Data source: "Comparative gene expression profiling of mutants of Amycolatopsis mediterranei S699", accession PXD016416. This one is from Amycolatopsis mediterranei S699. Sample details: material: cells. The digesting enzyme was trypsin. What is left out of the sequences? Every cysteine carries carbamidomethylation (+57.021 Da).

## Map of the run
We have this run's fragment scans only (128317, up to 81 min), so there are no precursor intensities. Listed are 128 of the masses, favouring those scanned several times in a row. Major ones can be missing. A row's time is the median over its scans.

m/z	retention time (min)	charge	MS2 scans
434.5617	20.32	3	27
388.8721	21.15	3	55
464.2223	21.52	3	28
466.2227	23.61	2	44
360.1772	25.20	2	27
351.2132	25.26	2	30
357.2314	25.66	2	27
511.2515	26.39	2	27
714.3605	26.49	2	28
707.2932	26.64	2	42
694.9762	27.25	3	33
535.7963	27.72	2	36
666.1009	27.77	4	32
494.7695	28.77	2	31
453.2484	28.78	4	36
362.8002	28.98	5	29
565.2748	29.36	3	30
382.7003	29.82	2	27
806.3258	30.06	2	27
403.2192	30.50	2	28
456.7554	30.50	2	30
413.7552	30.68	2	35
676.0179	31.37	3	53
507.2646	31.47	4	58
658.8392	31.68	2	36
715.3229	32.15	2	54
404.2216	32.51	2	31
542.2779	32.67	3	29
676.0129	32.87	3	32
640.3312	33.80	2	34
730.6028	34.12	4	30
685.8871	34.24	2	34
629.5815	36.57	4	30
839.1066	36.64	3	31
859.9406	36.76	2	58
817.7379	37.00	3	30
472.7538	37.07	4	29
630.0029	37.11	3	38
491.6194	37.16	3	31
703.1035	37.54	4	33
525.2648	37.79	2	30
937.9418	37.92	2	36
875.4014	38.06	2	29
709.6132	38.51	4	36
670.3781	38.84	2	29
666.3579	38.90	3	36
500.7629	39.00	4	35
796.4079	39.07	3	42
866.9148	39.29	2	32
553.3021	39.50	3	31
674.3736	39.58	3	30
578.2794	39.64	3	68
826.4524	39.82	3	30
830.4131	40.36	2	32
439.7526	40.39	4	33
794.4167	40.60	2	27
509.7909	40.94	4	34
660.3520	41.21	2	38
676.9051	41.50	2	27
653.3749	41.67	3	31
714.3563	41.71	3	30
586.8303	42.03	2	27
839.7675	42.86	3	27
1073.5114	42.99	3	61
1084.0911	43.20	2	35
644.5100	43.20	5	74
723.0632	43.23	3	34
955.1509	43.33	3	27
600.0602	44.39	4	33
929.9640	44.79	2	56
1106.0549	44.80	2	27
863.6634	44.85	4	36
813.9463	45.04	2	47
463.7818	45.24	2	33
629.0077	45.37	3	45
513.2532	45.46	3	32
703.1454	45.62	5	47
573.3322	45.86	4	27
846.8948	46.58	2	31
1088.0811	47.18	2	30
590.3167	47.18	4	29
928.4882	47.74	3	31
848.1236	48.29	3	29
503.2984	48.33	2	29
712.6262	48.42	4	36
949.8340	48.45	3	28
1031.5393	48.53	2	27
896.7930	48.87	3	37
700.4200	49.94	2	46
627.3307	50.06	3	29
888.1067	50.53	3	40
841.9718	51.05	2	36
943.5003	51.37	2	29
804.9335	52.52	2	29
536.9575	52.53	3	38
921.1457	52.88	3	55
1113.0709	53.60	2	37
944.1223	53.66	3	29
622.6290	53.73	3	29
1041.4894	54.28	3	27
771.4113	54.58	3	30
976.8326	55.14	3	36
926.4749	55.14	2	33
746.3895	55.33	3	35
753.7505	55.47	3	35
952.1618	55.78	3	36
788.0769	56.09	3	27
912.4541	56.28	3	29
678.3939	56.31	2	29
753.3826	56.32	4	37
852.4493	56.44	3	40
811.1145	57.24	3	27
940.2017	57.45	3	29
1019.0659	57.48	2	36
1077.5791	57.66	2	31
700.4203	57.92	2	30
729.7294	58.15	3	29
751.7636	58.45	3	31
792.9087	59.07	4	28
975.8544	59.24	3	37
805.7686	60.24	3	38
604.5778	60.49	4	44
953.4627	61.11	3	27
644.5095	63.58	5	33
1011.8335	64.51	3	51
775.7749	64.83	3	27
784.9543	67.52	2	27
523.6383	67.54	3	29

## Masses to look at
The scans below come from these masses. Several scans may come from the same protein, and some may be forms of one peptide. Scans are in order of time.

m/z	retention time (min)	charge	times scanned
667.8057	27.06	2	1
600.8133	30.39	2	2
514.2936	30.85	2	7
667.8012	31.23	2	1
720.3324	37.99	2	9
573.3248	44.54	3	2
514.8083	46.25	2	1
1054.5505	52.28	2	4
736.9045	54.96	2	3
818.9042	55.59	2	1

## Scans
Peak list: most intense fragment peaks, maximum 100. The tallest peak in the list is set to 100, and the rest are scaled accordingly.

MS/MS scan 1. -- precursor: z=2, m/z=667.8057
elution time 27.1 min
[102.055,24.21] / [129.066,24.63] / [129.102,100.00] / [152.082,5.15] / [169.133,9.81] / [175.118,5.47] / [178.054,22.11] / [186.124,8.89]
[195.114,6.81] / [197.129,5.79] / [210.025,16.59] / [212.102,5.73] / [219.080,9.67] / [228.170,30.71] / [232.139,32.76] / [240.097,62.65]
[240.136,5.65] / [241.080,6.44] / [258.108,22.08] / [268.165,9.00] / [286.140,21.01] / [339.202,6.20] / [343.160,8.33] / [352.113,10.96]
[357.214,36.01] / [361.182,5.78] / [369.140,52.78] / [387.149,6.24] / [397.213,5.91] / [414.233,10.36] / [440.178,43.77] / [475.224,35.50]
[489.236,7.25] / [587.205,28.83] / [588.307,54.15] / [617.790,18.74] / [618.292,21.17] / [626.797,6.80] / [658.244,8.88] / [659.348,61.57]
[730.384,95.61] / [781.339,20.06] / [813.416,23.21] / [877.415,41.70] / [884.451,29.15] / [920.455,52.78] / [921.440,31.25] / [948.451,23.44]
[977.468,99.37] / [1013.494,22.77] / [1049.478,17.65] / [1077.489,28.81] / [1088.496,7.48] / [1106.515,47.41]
Fragment assignments:
y(1) +R	175.118
y(2) +G	232.139
y(3) +E	361.182
y(4) +N	475.224
y(5) +L	588.307
y(6) +A	659.348
y(7) +A	730.384
y(8) +M[+15.9949]	877.415
y(9) +A	948.451
y(10) +E	1077.489
b(2) +EQ	258.108
b(3) +E	387.149
y(8)-CH4SO	813.416
y(9)-CH4SO	884.451
y(10)-CH4SO	1013.494
b(2)-H2O	240.097
b(2)-NH3	241.080
b(3)-H2O	369.140
b(4)-H2O	440.178
b(5)-H2O	587.205
b(6)-H2O	658.244
a(1)	102.055
int. AM[+15.9949]	219.080
Call: EQEAM[+15.9949]AALNEGR (prob. 0.99)
From: Dihydroxy-acid dehydratase (ilvD, A0A9R0P4I8)

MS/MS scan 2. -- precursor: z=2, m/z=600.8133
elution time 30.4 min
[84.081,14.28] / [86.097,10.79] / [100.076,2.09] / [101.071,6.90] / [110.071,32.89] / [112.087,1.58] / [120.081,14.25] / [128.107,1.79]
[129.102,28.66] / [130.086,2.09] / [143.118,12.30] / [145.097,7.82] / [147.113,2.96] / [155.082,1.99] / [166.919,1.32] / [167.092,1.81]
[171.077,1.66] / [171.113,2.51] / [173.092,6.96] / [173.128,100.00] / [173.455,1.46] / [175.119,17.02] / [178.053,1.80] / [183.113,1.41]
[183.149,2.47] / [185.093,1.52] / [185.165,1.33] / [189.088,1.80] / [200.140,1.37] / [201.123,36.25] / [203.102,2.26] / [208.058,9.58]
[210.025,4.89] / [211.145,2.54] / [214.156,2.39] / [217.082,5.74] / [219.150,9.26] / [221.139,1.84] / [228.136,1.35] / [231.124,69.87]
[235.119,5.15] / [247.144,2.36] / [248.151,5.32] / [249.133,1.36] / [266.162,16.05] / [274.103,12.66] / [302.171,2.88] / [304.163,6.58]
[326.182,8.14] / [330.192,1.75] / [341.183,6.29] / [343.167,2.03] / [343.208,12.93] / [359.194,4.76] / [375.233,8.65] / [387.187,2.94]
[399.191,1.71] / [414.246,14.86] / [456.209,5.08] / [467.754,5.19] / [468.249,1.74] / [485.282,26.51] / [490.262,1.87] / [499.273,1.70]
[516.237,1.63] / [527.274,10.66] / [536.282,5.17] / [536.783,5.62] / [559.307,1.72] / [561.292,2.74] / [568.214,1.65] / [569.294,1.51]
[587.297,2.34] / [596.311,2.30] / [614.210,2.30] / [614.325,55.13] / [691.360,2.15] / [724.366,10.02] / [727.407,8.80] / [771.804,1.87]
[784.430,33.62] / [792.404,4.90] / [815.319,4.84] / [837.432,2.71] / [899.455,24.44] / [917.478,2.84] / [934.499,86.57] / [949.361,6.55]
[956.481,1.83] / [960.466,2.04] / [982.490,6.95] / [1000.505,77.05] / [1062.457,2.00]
Fragment assignments:
y(1) +R	175.119
y(3) +PA	343.208
y(4) +A	414.246
y(5) +A	485.282
y(6) +E	614.325
y(7) +I	727.407
y(8) +G	784.430
y(9) +D	899.455
y(10) +T	1000.505
b(2) +TV	201.123
b(3) +T	302.171
b(6) +DGI	587.297
y(3)-NH3	326.182
y(6)-H2O	596.311
y(10)-H2O	982.490
b(2)-H2O	183.113
b(4)-H2O	399.191
b(5)-H2O	456.209
b(6)-H2O	569.294
a(2)	173.128
a(6)	559.307
int. GI-CO	143.118
int. GI	171.113
int. TD-CO	189.088
int. TD	217.082
int. TDG	274.103
int. TDGI	387.187
L/I immonium	86.097
R-NH3 immonium	112.087
Call: TVTDGIEAAPAR (prob. 0.99)
From: Dihydroxy-acid dehydratase (ilvD, A0A9R0P4I8)

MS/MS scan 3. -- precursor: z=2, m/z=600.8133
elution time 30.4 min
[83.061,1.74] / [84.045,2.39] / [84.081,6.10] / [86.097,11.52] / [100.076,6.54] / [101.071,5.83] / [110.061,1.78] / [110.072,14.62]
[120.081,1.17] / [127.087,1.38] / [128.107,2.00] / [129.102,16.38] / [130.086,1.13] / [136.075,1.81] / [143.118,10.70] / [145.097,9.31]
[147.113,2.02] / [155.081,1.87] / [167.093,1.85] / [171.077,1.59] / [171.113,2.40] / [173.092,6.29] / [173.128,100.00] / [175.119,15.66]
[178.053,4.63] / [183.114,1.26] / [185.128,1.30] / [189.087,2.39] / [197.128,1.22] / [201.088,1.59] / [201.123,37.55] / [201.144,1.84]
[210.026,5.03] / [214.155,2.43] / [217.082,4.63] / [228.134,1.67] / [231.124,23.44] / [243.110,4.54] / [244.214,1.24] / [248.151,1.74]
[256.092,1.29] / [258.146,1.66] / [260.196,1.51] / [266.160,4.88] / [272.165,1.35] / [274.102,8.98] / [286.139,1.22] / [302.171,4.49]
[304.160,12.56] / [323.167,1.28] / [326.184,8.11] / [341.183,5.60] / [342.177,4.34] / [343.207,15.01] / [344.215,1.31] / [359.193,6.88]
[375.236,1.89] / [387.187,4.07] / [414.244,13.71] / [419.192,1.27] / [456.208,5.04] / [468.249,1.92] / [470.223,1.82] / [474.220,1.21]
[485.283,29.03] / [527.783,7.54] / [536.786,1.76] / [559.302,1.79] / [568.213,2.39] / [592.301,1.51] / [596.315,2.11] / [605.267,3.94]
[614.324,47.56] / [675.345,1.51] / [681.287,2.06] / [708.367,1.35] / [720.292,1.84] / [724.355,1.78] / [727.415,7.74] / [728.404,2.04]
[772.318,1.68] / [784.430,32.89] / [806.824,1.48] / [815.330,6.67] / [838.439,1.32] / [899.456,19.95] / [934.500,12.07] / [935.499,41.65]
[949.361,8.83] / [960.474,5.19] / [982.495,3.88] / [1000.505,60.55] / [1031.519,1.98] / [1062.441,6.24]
The same precursor as scan 2 and at about the same time. The peaks in common include that scan's y(3), y(4), y(5), y(6), y(7), y(8), y(9) and y(10).
Fragment assignments:
y(1) +R	175.119
y(3) +PA	343.207
y(4) +A	414.244
y(5) +A	485.283
y(6) +E	614.324
y(7) +I	727.415
y(8) +G	784.430
y(9) +D	899.456
y(10) +T	1000.505
b(2) +TV	201.123
b(3) +T	302.171
b(5) +DG	474.220
y(3)-NH3	326.184
y(6)-H2O	596.315
y(10)-H2O	982.495
b(2)-H2O	183.114
b(5)-H2O	456.208
a(2)	173.128
parent-NH3^2	592.301
int. GI-CO	143.118
int. GI	171.113
int. EA-CO	173.092
int. TD-CO	189.087
int. EA	201.088
int. TD	217.082
int. TDG-H2O	256.092
int. TDG	274.102
int. DGI	286.139
int. TDGI	387.187
E-H2O immonium	84.045
L/I immonium	86.097
Call: TVTDGIEAAPAR (prob. 0.99)
From: Dihydroxy-acid dehydratase (ilvD, A0A9R0P4I8)

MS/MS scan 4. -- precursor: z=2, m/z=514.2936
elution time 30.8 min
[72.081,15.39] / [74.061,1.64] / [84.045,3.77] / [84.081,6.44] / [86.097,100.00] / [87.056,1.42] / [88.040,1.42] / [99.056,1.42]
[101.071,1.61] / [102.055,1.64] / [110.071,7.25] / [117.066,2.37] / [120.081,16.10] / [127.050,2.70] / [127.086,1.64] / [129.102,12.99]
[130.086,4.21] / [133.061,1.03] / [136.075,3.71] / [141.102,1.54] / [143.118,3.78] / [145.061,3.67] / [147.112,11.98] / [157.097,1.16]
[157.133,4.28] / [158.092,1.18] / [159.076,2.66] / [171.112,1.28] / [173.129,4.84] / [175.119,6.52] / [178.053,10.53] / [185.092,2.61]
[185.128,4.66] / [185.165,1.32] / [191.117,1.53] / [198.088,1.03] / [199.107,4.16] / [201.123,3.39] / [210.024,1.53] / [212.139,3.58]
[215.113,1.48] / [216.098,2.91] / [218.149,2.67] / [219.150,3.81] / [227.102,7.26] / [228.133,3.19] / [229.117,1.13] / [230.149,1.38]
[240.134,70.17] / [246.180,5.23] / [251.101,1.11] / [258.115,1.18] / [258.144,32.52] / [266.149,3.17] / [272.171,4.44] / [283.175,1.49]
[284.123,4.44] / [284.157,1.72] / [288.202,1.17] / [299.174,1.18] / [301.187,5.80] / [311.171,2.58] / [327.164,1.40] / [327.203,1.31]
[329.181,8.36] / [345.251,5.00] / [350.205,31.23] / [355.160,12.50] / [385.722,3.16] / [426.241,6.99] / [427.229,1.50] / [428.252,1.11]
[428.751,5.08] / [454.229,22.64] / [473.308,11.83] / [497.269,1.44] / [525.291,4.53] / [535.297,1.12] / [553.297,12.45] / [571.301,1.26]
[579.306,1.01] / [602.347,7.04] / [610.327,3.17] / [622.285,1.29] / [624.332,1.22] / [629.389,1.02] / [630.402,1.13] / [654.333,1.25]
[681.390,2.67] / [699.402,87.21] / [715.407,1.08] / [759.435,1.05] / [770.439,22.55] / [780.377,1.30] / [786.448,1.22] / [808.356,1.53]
Fragment assignments:
y(1) +K	147.112
y(2) +V	246.180
y(3) +V	345.251
y(5) +GA	473.308
y(6) +E	602.347
y(7) +P	699.402
y(7)^2	350.205
y(8) +A	770.439
y(8)^2	385.722
b(2) +GS	145.061
b(3) +L	258.144
b(4) +A	329.181
y(1)-H2O	129.102
y(1)-NH3	130.086
y(7)-H2O	681.390
b(2)-H2O	127.050
b(3)-H2O	240.134
b(4)-H2O	311.171
a(2)	117.066
a(3)	230.149
a(4)	301.187
int. AV-CO	143.118
int. LA-CO	157.133
int. AV	171.112
int. SL-CO	173.129
int. LA	185.128
int. PE-CO	199.107
int. SL	201.123
int. PE	227.102
int. GAV	228.133
int. PEG	284.123
int. GAVV	327.203
int. APEG	355.160
int. PEGAV	454.229
int. PEGAVV	553.297
V immonium	72.081
E-H2O immonium	84.045
K-NH3 immonium	84.081
L/I immonium	86.097
E immonium	102.055
Call: GSLAPEGAVVK (prob. 0.99)
From: Dihydroxy-acid dehydratase (ilvD, A0A9R0P4I8)

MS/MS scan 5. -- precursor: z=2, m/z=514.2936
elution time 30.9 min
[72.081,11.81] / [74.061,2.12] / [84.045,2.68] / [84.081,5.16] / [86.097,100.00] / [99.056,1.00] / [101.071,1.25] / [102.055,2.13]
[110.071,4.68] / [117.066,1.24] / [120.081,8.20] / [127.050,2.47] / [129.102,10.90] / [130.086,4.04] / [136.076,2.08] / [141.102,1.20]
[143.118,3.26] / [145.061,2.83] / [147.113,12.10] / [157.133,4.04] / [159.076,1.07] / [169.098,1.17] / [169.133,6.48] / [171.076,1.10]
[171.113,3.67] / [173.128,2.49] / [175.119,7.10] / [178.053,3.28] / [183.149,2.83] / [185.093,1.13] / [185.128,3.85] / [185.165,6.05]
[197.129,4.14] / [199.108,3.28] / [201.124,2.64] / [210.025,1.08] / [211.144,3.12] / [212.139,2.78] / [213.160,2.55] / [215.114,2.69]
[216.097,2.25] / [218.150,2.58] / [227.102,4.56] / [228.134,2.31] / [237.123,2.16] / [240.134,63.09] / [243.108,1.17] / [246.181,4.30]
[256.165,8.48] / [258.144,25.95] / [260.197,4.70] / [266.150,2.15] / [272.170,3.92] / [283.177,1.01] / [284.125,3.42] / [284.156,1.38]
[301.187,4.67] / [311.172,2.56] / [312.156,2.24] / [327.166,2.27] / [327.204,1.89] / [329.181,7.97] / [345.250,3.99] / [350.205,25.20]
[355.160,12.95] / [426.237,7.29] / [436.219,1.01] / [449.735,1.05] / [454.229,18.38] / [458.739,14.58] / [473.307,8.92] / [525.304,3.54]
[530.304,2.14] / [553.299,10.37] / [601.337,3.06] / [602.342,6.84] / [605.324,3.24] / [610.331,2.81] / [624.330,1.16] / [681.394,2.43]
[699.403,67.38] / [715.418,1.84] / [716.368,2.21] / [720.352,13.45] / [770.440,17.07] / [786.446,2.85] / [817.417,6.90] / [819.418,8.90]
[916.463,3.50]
The same precursor as scan 4 and at about the same time. The peaks in common include scan 4's b(4), y(1), y(2), y(3), y(5), y(7), y(7)^2 and y(8).
Fragment assignments:
y(1) +K	147.113
y(2) +V	246.181
y(3) +V	345.250
y(5) +GA	473.307
y(7) +PE	699.403
y(7)^2	350.205
y(8) +A	770.440
b(2) +GS	145.061
b(3) +L	258.144
b(4) +A	329.181
b(5) +P	426.237
y(1)-H2O	129.102
y(1)-NH3	130.086
y(7)-H2O	681.394
b(2)-H2O	127.050
b(3)-H2O	240.134
b(4)-H2O	311.172
a(2)	117.066
a(4)	301.187
int. AP-CO	141.102
int. AV-CO	143.118
int. LA-CO	157.133
int. AP	169.098
int. AV	171.113
int. SL-CO	173.128
int. LA	185.128
int. PE-CO	199.108
int. SL	201.124
int. PE	227.102
int. GAV	228.134
int. PEG	284.125
int. GAVV	327.204
int. APEG	355.160
int. PEGAV	454.229
int. PEGAVV	553.299
V immonium	72.081
E-H2O immonium	84.045
K-NH3 immonium	84.081
L/I immonium	86.097
E immonium	102.055
Call: GSLAPEGAVVK (prob. 0.99)
From: Dihydroxy-acid dehydratase (ilvD, A0A9R0P4I8)
Probable co-eluting peptide: VLTDAAINGR, 2+, precursor 515.29. Ions: y(1) 175.119, b(2) 213.160, y(5) 530.304, y(6) 601.337, y(7) 716.368, y(8) 817.417

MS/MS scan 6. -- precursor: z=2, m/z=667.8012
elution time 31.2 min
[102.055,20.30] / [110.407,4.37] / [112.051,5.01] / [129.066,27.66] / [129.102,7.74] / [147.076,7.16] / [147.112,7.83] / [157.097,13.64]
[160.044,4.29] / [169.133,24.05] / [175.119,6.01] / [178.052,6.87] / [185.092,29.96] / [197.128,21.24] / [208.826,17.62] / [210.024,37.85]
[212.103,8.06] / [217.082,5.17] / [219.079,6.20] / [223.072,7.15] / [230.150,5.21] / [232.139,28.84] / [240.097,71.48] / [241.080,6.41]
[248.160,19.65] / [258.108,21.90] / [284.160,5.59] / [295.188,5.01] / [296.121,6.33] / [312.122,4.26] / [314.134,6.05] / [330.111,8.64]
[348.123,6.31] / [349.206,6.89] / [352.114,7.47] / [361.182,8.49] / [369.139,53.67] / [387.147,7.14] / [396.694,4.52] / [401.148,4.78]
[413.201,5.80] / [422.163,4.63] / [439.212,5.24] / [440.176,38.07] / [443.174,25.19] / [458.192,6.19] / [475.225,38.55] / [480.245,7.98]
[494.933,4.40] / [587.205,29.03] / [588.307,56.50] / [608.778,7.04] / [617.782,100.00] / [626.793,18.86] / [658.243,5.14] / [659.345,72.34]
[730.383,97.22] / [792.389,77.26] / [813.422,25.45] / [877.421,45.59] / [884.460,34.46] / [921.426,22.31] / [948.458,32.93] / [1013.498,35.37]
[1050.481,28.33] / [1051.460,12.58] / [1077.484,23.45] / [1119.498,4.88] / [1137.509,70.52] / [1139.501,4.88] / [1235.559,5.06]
The same precursor as scan 1, but 4 min later. Recurring here: scan 1's y(3), y(4), y(5), y(6), y(7), y(8), y(9) and y(10).
Fragment assignments:
y(1) +R	175.119
y(2) +G	232.139
y(3) +E	361.182
y(4) +N	475.225
y(5) +L	588.307
y(6) +A	659.345
y(7) +A	730.383
y(8) +M[+15.9949]	877.421
y(8)^2	439.212
y(9) +A	948.458
y(10) +E	1077.484
b(2) +EQ	258.108
b(3) +E	387.147
b(4) +A	458.192
y(8)-CH4SO	813.422
y(9)-CH4SO	884.460
y(10)-CH4SO	1013.498
b(2)-H2O	240.097
b(2)-NH3	241.080
b(3)-H2O	369.139
b(4)-H2O	440.176
b(5)-H2O	587.205
b(6)-H2O	658.243
a(1)	102.055
int. AM[+15.9949]	219.079
int. EAM[+15.9949]-H2O	330.111
int. EAM[+15.9949]	348.123
Call: EQEAM[+15.9949]AALNEGR (prob. 0.99)
From: Dihydroxy-acid dehydratase (ilvD, A0A9R0P4I8)
Probable co-eluting peptide: VPSEEPNTMTTK, 2+, precursor 667.32. Ions: y(1) 147.112, b(2) 197.128, y(2) 248.160, b(3) 284.160, y(3) 349.206, b(4) 413.201, y(4) 480.245, y(7) 792.389, y(8) 921.426, y(9) 1050.481, y(10) 1137.509

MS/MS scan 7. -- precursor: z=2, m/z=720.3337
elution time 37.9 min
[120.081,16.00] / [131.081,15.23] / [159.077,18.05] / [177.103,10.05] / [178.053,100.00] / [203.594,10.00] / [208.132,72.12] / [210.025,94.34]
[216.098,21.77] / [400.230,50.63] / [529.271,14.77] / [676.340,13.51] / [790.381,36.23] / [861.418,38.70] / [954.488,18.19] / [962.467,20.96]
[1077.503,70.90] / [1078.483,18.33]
Fragment assignments:
y(4)	400.230
y(5) +E	529.271
y(6) +F	676.340
y(7) +N	790.381
y(8) +A	861.418
y(9) +T	962.467
y(10) +D	1077.503
b(2) +SA	159.077
b(3) +G	216.098
a(2)	131.081
F immonium	120.081
Call: SAGFDTANFEGPAR (prob. 0.99)
From: Dihydroxy-acid dehydratase (ilvD, A0A9R0P4I8)

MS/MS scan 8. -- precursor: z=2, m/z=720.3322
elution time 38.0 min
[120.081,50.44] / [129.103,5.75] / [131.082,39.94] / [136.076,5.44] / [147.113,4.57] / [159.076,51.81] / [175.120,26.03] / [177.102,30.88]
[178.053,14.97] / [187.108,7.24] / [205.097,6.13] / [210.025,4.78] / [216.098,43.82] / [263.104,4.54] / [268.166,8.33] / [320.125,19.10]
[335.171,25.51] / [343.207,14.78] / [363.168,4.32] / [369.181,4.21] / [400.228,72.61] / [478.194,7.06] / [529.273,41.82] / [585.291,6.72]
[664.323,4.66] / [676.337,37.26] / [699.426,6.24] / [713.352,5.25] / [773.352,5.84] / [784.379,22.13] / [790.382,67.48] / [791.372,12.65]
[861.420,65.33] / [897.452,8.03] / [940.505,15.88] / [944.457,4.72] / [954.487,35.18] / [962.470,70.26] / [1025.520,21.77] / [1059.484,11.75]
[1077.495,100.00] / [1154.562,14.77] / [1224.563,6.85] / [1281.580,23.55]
Same precursor as scan 7 and at about the same time. Recurring here: scan 7's b(3), y(4), y(5), y(6), y(7), y(8), y(9) and y(10).
Fragment assignments:
y(1) +R	175.120
y(3) +PA	343.207
y(4) +G	400.228
y(5) +E	529.273
y(6) +F	676.337
y(7) +N	790.382
y(8) +A	861.420
y(9) +T	962.470
y(10) +D	1077.495
y(11) +F	1224.563
y(12) +G	1281.580
b(2) +SA	159.076
b(3) +G	216.098
b(4) +F	363.168
b(5) +D	478.194
y(7)-NH3	773.352
y(9)-H2O	944.457
y(10)-H2O	1059.484
a(2)	131.082
a(4)	335.171
int. GF-CO	177.102
int. GF	205.097
int. FD	263.104
int. GFD	320.125
F immonium	120.081
Call: SAGFDTANFEGPAR (prob. 0.99)
From: Dihydroxy-acid dehydratase (ilvD, A0A9R0P4I8)
Probable co-eluting peptide: VSVEAGIAQSWHR, 2+, precursor 720.37. Ions: b(2) 187.108, y(4) 585.291, y(5) 713.352, y(6) 784.379, y(8) 954.487, y(9) 1025.520, y(10) 1154.562

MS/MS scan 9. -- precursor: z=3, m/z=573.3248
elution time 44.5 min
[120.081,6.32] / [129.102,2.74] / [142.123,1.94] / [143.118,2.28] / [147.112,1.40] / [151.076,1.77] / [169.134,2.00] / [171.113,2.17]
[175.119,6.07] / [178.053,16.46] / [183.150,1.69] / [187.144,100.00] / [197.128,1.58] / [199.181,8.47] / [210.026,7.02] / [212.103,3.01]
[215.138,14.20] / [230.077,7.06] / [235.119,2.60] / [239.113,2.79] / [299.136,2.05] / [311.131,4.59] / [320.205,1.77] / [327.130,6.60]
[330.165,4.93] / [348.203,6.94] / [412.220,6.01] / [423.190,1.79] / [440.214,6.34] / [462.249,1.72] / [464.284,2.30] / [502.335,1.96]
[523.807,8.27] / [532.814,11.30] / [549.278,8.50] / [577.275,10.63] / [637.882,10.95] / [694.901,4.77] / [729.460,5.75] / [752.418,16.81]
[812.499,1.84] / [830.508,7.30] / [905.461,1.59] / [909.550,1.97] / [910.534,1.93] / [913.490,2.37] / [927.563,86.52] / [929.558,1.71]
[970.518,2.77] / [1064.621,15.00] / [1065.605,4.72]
Fragment assignments:
y(1) +R	175.119
y(4) +TIL	502.335
y(7) +GGI	729.460
y(8) +T	830.508
y(9) +P	927.563
y(9)^2	464.284
y(10) +H	1064.621
y(10)^2	532.814
y(12)^2 +PL	637.882
y(13)^2 +N	694.901
y(14)^2 +D	752.418
b(2) +TL	215.138
b(3) +D	330.165
y(8)-H2O	812.499
y(9)-H2O	909.550
y(9)-NH3	910.534
y(10)-H2O^2	523.807
b(2)-H2O	197.128
a(2)	187.144
int. GI-CO	143.118
int. GI	171.113
int. NP	212.103
int. DN	230.077
int. HP	235.119
int. DNP	327.130
int. PLH	348.203
int. LDNP	440.214
int. NPLH	462.249
Call: TLDNPLHPTGGITILR (prob. 0.99)
From: Dihydroxy-acid dehydratase (ilvD, A0A9R0P4I8)

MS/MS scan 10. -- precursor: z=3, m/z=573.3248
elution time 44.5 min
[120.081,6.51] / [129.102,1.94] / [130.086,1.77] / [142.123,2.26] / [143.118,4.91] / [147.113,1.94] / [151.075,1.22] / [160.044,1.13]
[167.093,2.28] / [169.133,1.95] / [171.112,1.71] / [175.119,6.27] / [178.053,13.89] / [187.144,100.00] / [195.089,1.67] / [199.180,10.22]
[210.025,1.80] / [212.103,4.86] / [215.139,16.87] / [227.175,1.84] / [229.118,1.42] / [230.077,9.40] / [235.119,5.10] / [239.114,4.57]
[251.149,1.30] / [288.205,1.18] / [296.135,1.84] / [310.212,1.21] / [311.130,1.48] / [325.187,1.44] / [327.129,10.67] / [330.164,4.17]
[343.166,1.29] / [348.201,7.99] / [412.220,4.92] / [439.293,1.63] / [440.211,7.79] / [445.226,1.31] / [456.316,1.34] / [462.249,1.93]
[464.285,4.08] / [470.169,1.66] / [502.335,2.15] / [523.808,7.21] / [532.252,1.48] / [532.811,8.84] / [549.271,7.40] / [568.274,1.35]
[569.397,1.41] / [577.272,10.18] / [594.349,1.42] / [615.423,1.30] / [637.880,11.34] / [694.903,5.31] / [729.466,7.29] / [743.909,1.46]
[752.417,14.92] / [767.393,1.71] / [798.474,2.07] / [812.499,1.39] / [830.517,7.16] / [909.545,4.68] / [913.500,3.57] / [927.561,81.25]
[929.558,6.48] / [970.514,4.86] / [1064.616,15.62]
Same precursor as scan 9 and at about the same time. Shared peaks include scan 9's y(8), y(9), y(9)^2, y(10), y(10)^2, y(12)^2, y(13)^2 and y(14)^2.
Fragment assignments:
y(1) +R	175.119
y(2) +L	288.205
y(4) +TI	502.335
y(5) +I	615.423
y(7) +GG	729.466
y(8) +T	830.517
y(9) +P	927.561
y(9)^2	464.285
y(10) +H	1064.616
y(10)^2	532.811
y(12)^2 +PL	637.880
y(13)^2 +N	694.903
y(14)^2 +D	752.417
b(2) +TL	215.139
b(3) +D	330.164
y(8)-H2O	812.499
y(9)-H2O	909.545
y(10)-H2O^2	523.808
y(14)-NH3^2	743.909
a(2)	187.144
int. GI-CO	143.118
int. GI	171.112
int. IL-CO	199.180
int. NP	212.103
int. IL	227.175
int. LD	229.118
int. DN	230.077
int. HP	235.119
int. LH	251.149
int. NPL	325.187
int. DNP	327.129
int. PLH	348.201
int. LDNP	440.211
int. NPLH	462.249
Call: TLDNPLHPTGGITILR (prob. 0.99)
From: Dihydroxy-acid dehydratase (ilvD, A0A9R0P4I8)

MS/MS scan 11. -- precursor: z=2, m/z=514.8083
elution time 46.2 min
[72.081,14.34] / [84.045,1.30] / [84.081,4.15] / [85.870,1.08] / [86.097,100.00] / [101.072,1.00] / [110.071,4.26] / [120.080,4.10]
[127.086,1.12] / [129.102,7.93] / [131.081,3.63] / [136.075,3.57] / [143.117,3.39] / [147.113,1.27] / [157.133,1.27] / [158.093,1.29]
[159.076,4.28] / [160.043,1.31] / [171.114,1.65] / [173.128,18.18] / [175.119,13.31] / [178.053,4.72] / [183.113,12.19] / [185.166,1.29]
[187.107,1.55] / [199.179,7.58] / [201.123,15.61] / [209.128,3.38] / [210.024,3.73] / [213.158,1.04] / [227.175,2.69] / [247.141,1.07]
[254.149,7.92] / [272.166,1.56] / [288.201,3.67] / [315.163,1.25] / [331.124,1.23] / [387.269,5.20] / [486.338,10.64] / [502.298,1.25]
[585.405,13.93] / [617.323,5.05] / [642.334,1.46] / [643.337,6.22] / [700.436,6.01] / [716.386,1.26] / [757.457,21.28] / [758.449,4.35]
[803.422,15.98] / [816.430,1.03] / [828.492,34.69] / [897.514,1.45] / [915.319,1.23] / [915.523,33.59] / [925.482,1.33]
Fragment assignments:
y(1) +R	175.119
y(2) +I	288.201
y(3) +V	387.269
y(4) +V	486.338
y(5) +V	585.405
y(6) +D	700.436
y(7) +G	757.457
y(8) +A	828.492
y(9) +S	915.523
b(2) +IS	201.123
b(7)	642.334
y(1)-NH3	158.093
y(9)-H2O	897.514
b(2)-H2O	183.113
b(3)-H2O	254.149
a(2)	173.128
int. SA-CO	131.081
int. SA	159.076
int. VI-CO	185.166
int. VI	213.158
int. SAGD	331.124
V immonium	72.081
L/I immonium	86.097
Call: ISAGDVVVIR (prob. 0.99)
From: Dihydroxy-acid dehydratase (ilvD, A0A9R0P4I8)

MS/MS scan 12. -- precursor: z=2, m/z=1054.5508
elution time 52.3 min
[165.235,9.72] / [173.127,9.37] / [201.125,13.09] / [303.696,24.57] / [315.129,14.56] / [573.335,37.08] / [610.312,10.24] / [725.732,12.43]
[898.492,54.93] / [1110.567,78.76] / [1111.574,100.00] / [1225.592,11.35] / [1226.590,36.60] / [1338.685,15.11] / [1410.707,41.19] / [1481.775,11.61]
Fragment assignments:
y(5)	573.335
y(8) +PID	898.492
y(10) +PD	1110.567
y(11) +D	1225.592
y(12) +L	1338.685
b(2) +TV	201.125
b(6)-H2O	610.312
a(2)	173.127
int. AEN	315.129
y(10)+i	1111.574
Call: TVAENLAALDPDPIDGEVLR (prob. 0.90)
From: Dihydroxy-acid dehydratase (ilvD, A0A9R0P4I8)

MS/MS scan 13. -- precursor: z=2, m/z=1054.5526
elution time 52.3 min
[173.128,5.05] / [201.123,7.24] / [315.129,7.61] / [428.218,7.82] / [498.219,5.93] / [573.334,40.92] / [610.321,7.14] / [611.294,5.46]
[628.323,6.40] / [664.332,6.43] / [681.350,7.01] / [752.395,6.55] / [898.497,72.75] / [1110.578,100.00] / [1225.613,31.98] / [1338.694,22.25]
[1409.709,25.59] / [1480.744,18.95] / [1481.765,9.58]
Same precursor as scan 12 and at about the same time. Recurring here: scan 12's b(2), y(5), y(8), y(10), y(11) and y(12).
Fragment assignments:
y(5)	573.334
y(8) +PID	898.497
y(10) +PD	1110.578
y(11) +D	1225.613
y(12) +L	1338.694
y(13) +A	1409.709
y(14) +A	1480.744
b(2) +TV	201.123
b(6)	628.323
b(5)-NH3	498.219
b(6)-H2O	610.321
b(6)-NH3	611.294
b(7)-H2O	681.350
b(8)-H2O	752.395
a(2)	173.128
int. AEN	315.129
Call: TVAENLAALDPDPIDGEVLR (prob. 0.90)
From: Dihydroxy-acid dehydratase (ilvD, A0A9R0P4I8)

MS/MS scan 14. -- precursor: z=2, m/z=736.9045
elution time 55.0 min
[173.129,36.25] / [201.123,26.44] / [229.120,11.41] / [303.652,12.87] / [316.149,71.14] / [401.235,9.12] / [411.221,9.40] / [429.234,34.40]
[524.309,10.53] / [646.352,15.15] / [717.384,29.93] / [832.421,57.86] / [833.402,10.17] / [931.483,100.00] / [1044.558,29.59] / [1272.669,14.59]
Fragment assignments:
y(6)	646.352
y(7) +A	717.384
y(8) +D	832.421
y(9) +V	931.483
y(10) +L	1044.558
y(12) +DL	1272.669
b(2) +SI	201.123
b(3) +D	316.149
b(4) +L	429.234
b(4)-H2O	411.221
b(5)-H2O	524.309
a(2)	173.129
a(4)	401.235
int. ID	229.120
Call: SIDLLVDAAELASR (prob. 0.99)
From: Dihydroxy-acid dehydratase (ilvD, A0A9R0P4I8)

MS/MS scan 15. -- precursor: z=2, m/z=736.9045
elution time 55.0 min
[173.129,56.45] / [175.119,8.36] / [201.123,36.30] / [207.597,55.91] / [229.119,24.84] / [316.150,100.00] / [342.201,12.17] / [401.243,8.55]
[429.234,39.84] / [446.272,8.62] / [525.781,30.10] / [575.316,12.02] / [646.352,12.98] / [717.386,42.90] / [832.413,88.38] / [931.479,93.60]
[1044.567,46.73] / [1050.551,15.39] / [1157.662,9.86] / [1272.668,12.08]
Same precursor as scan 14 and at about the same time. Shared peaks include that scan's b(3), b(4), y(6), y(7), y(8), y(9), y(10) and y(12).
Fragment assignments:
y(1) +R	175.119
y(4) +LAS	446.272
y(5) +E	575.316
y(6) +A	646.352
y(7) +A	717.386
y(8) +D	832.413
y(9) +V	931.479
y(10) +L	1044.567
y(11) +L	1157.662
y(12) +D	1272.668
b(2) +SI	201.123
b(3) +D	316.150
b(4) +L	429.234
a(2)	173.129
int. ID	229.119
int. IDL	342.201
Call: SIDLLVDAAELASR (prob. 0.99)
From: Dihydroxy-acid dehydratase (ilvD, A0A9R0P4I8)

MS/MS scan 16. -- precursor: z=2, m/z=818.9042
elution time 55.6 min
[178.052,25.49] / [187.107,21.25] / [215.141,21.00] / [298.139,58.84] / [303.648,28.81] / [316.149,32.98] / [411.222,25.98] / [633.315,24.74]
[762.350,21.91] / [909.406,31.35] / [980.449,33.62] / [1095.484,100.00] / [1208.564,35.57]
Fragment assignments:
y(6)	633.315
y(7) +E	762.350
y(8) +F	909.406
y(9) +A	980.449
y(10) +D	1095.484
y(11) +I	1208.564
b(3) +DVT	316.149
b(3)-H2O	298.139
b(4)-H2O	411.222
a(2)	187.107
Call: DVTLIDAFEAVGACR (prob. 0.90)
From: Dihydroxy-acid dehydratase (ilvD, A0A9R0P4I8)

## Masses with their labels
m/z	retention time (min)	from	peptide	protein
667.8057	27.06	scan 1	EQEAM[+15.9949]AALNEGR	ilvD
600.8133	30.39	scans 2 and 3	TVTDGIEAAPAR	ilvD
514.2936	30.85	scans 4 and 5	GSLAPEGAVVK	ilvD
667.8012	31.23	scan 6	EQEAM[+15.9949]AALNEGR	ilvD
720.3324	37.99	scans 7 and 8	SAGFDTANFEGPAR	ilvD
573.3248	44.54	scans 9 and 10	TLDNPLHPTGGITILR	ilvD
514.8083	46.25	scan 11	ISAGDVVVIR	ilvD
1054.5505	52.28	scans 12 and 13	TVAENLAALDPDPIDGEVLR	ilvD
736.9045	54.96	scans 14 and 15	SIDLLVDAAELASR	ilvD
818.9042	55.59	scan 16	DVTLIDAFEAVGACR	ilvD

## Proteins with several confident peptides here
- Scans 1, 2, 3, 4, 5, 6, 7, 8, 9, 10, 11, 12, 13, 14, 15 and 16: 9 peptides of Dihydroxy-acid dehydratase (ilvD, A0A9R0P4I8). These scans cover residues 11-22, 165-179, 355-415, 420-441 and 517-530 of its 563 residues.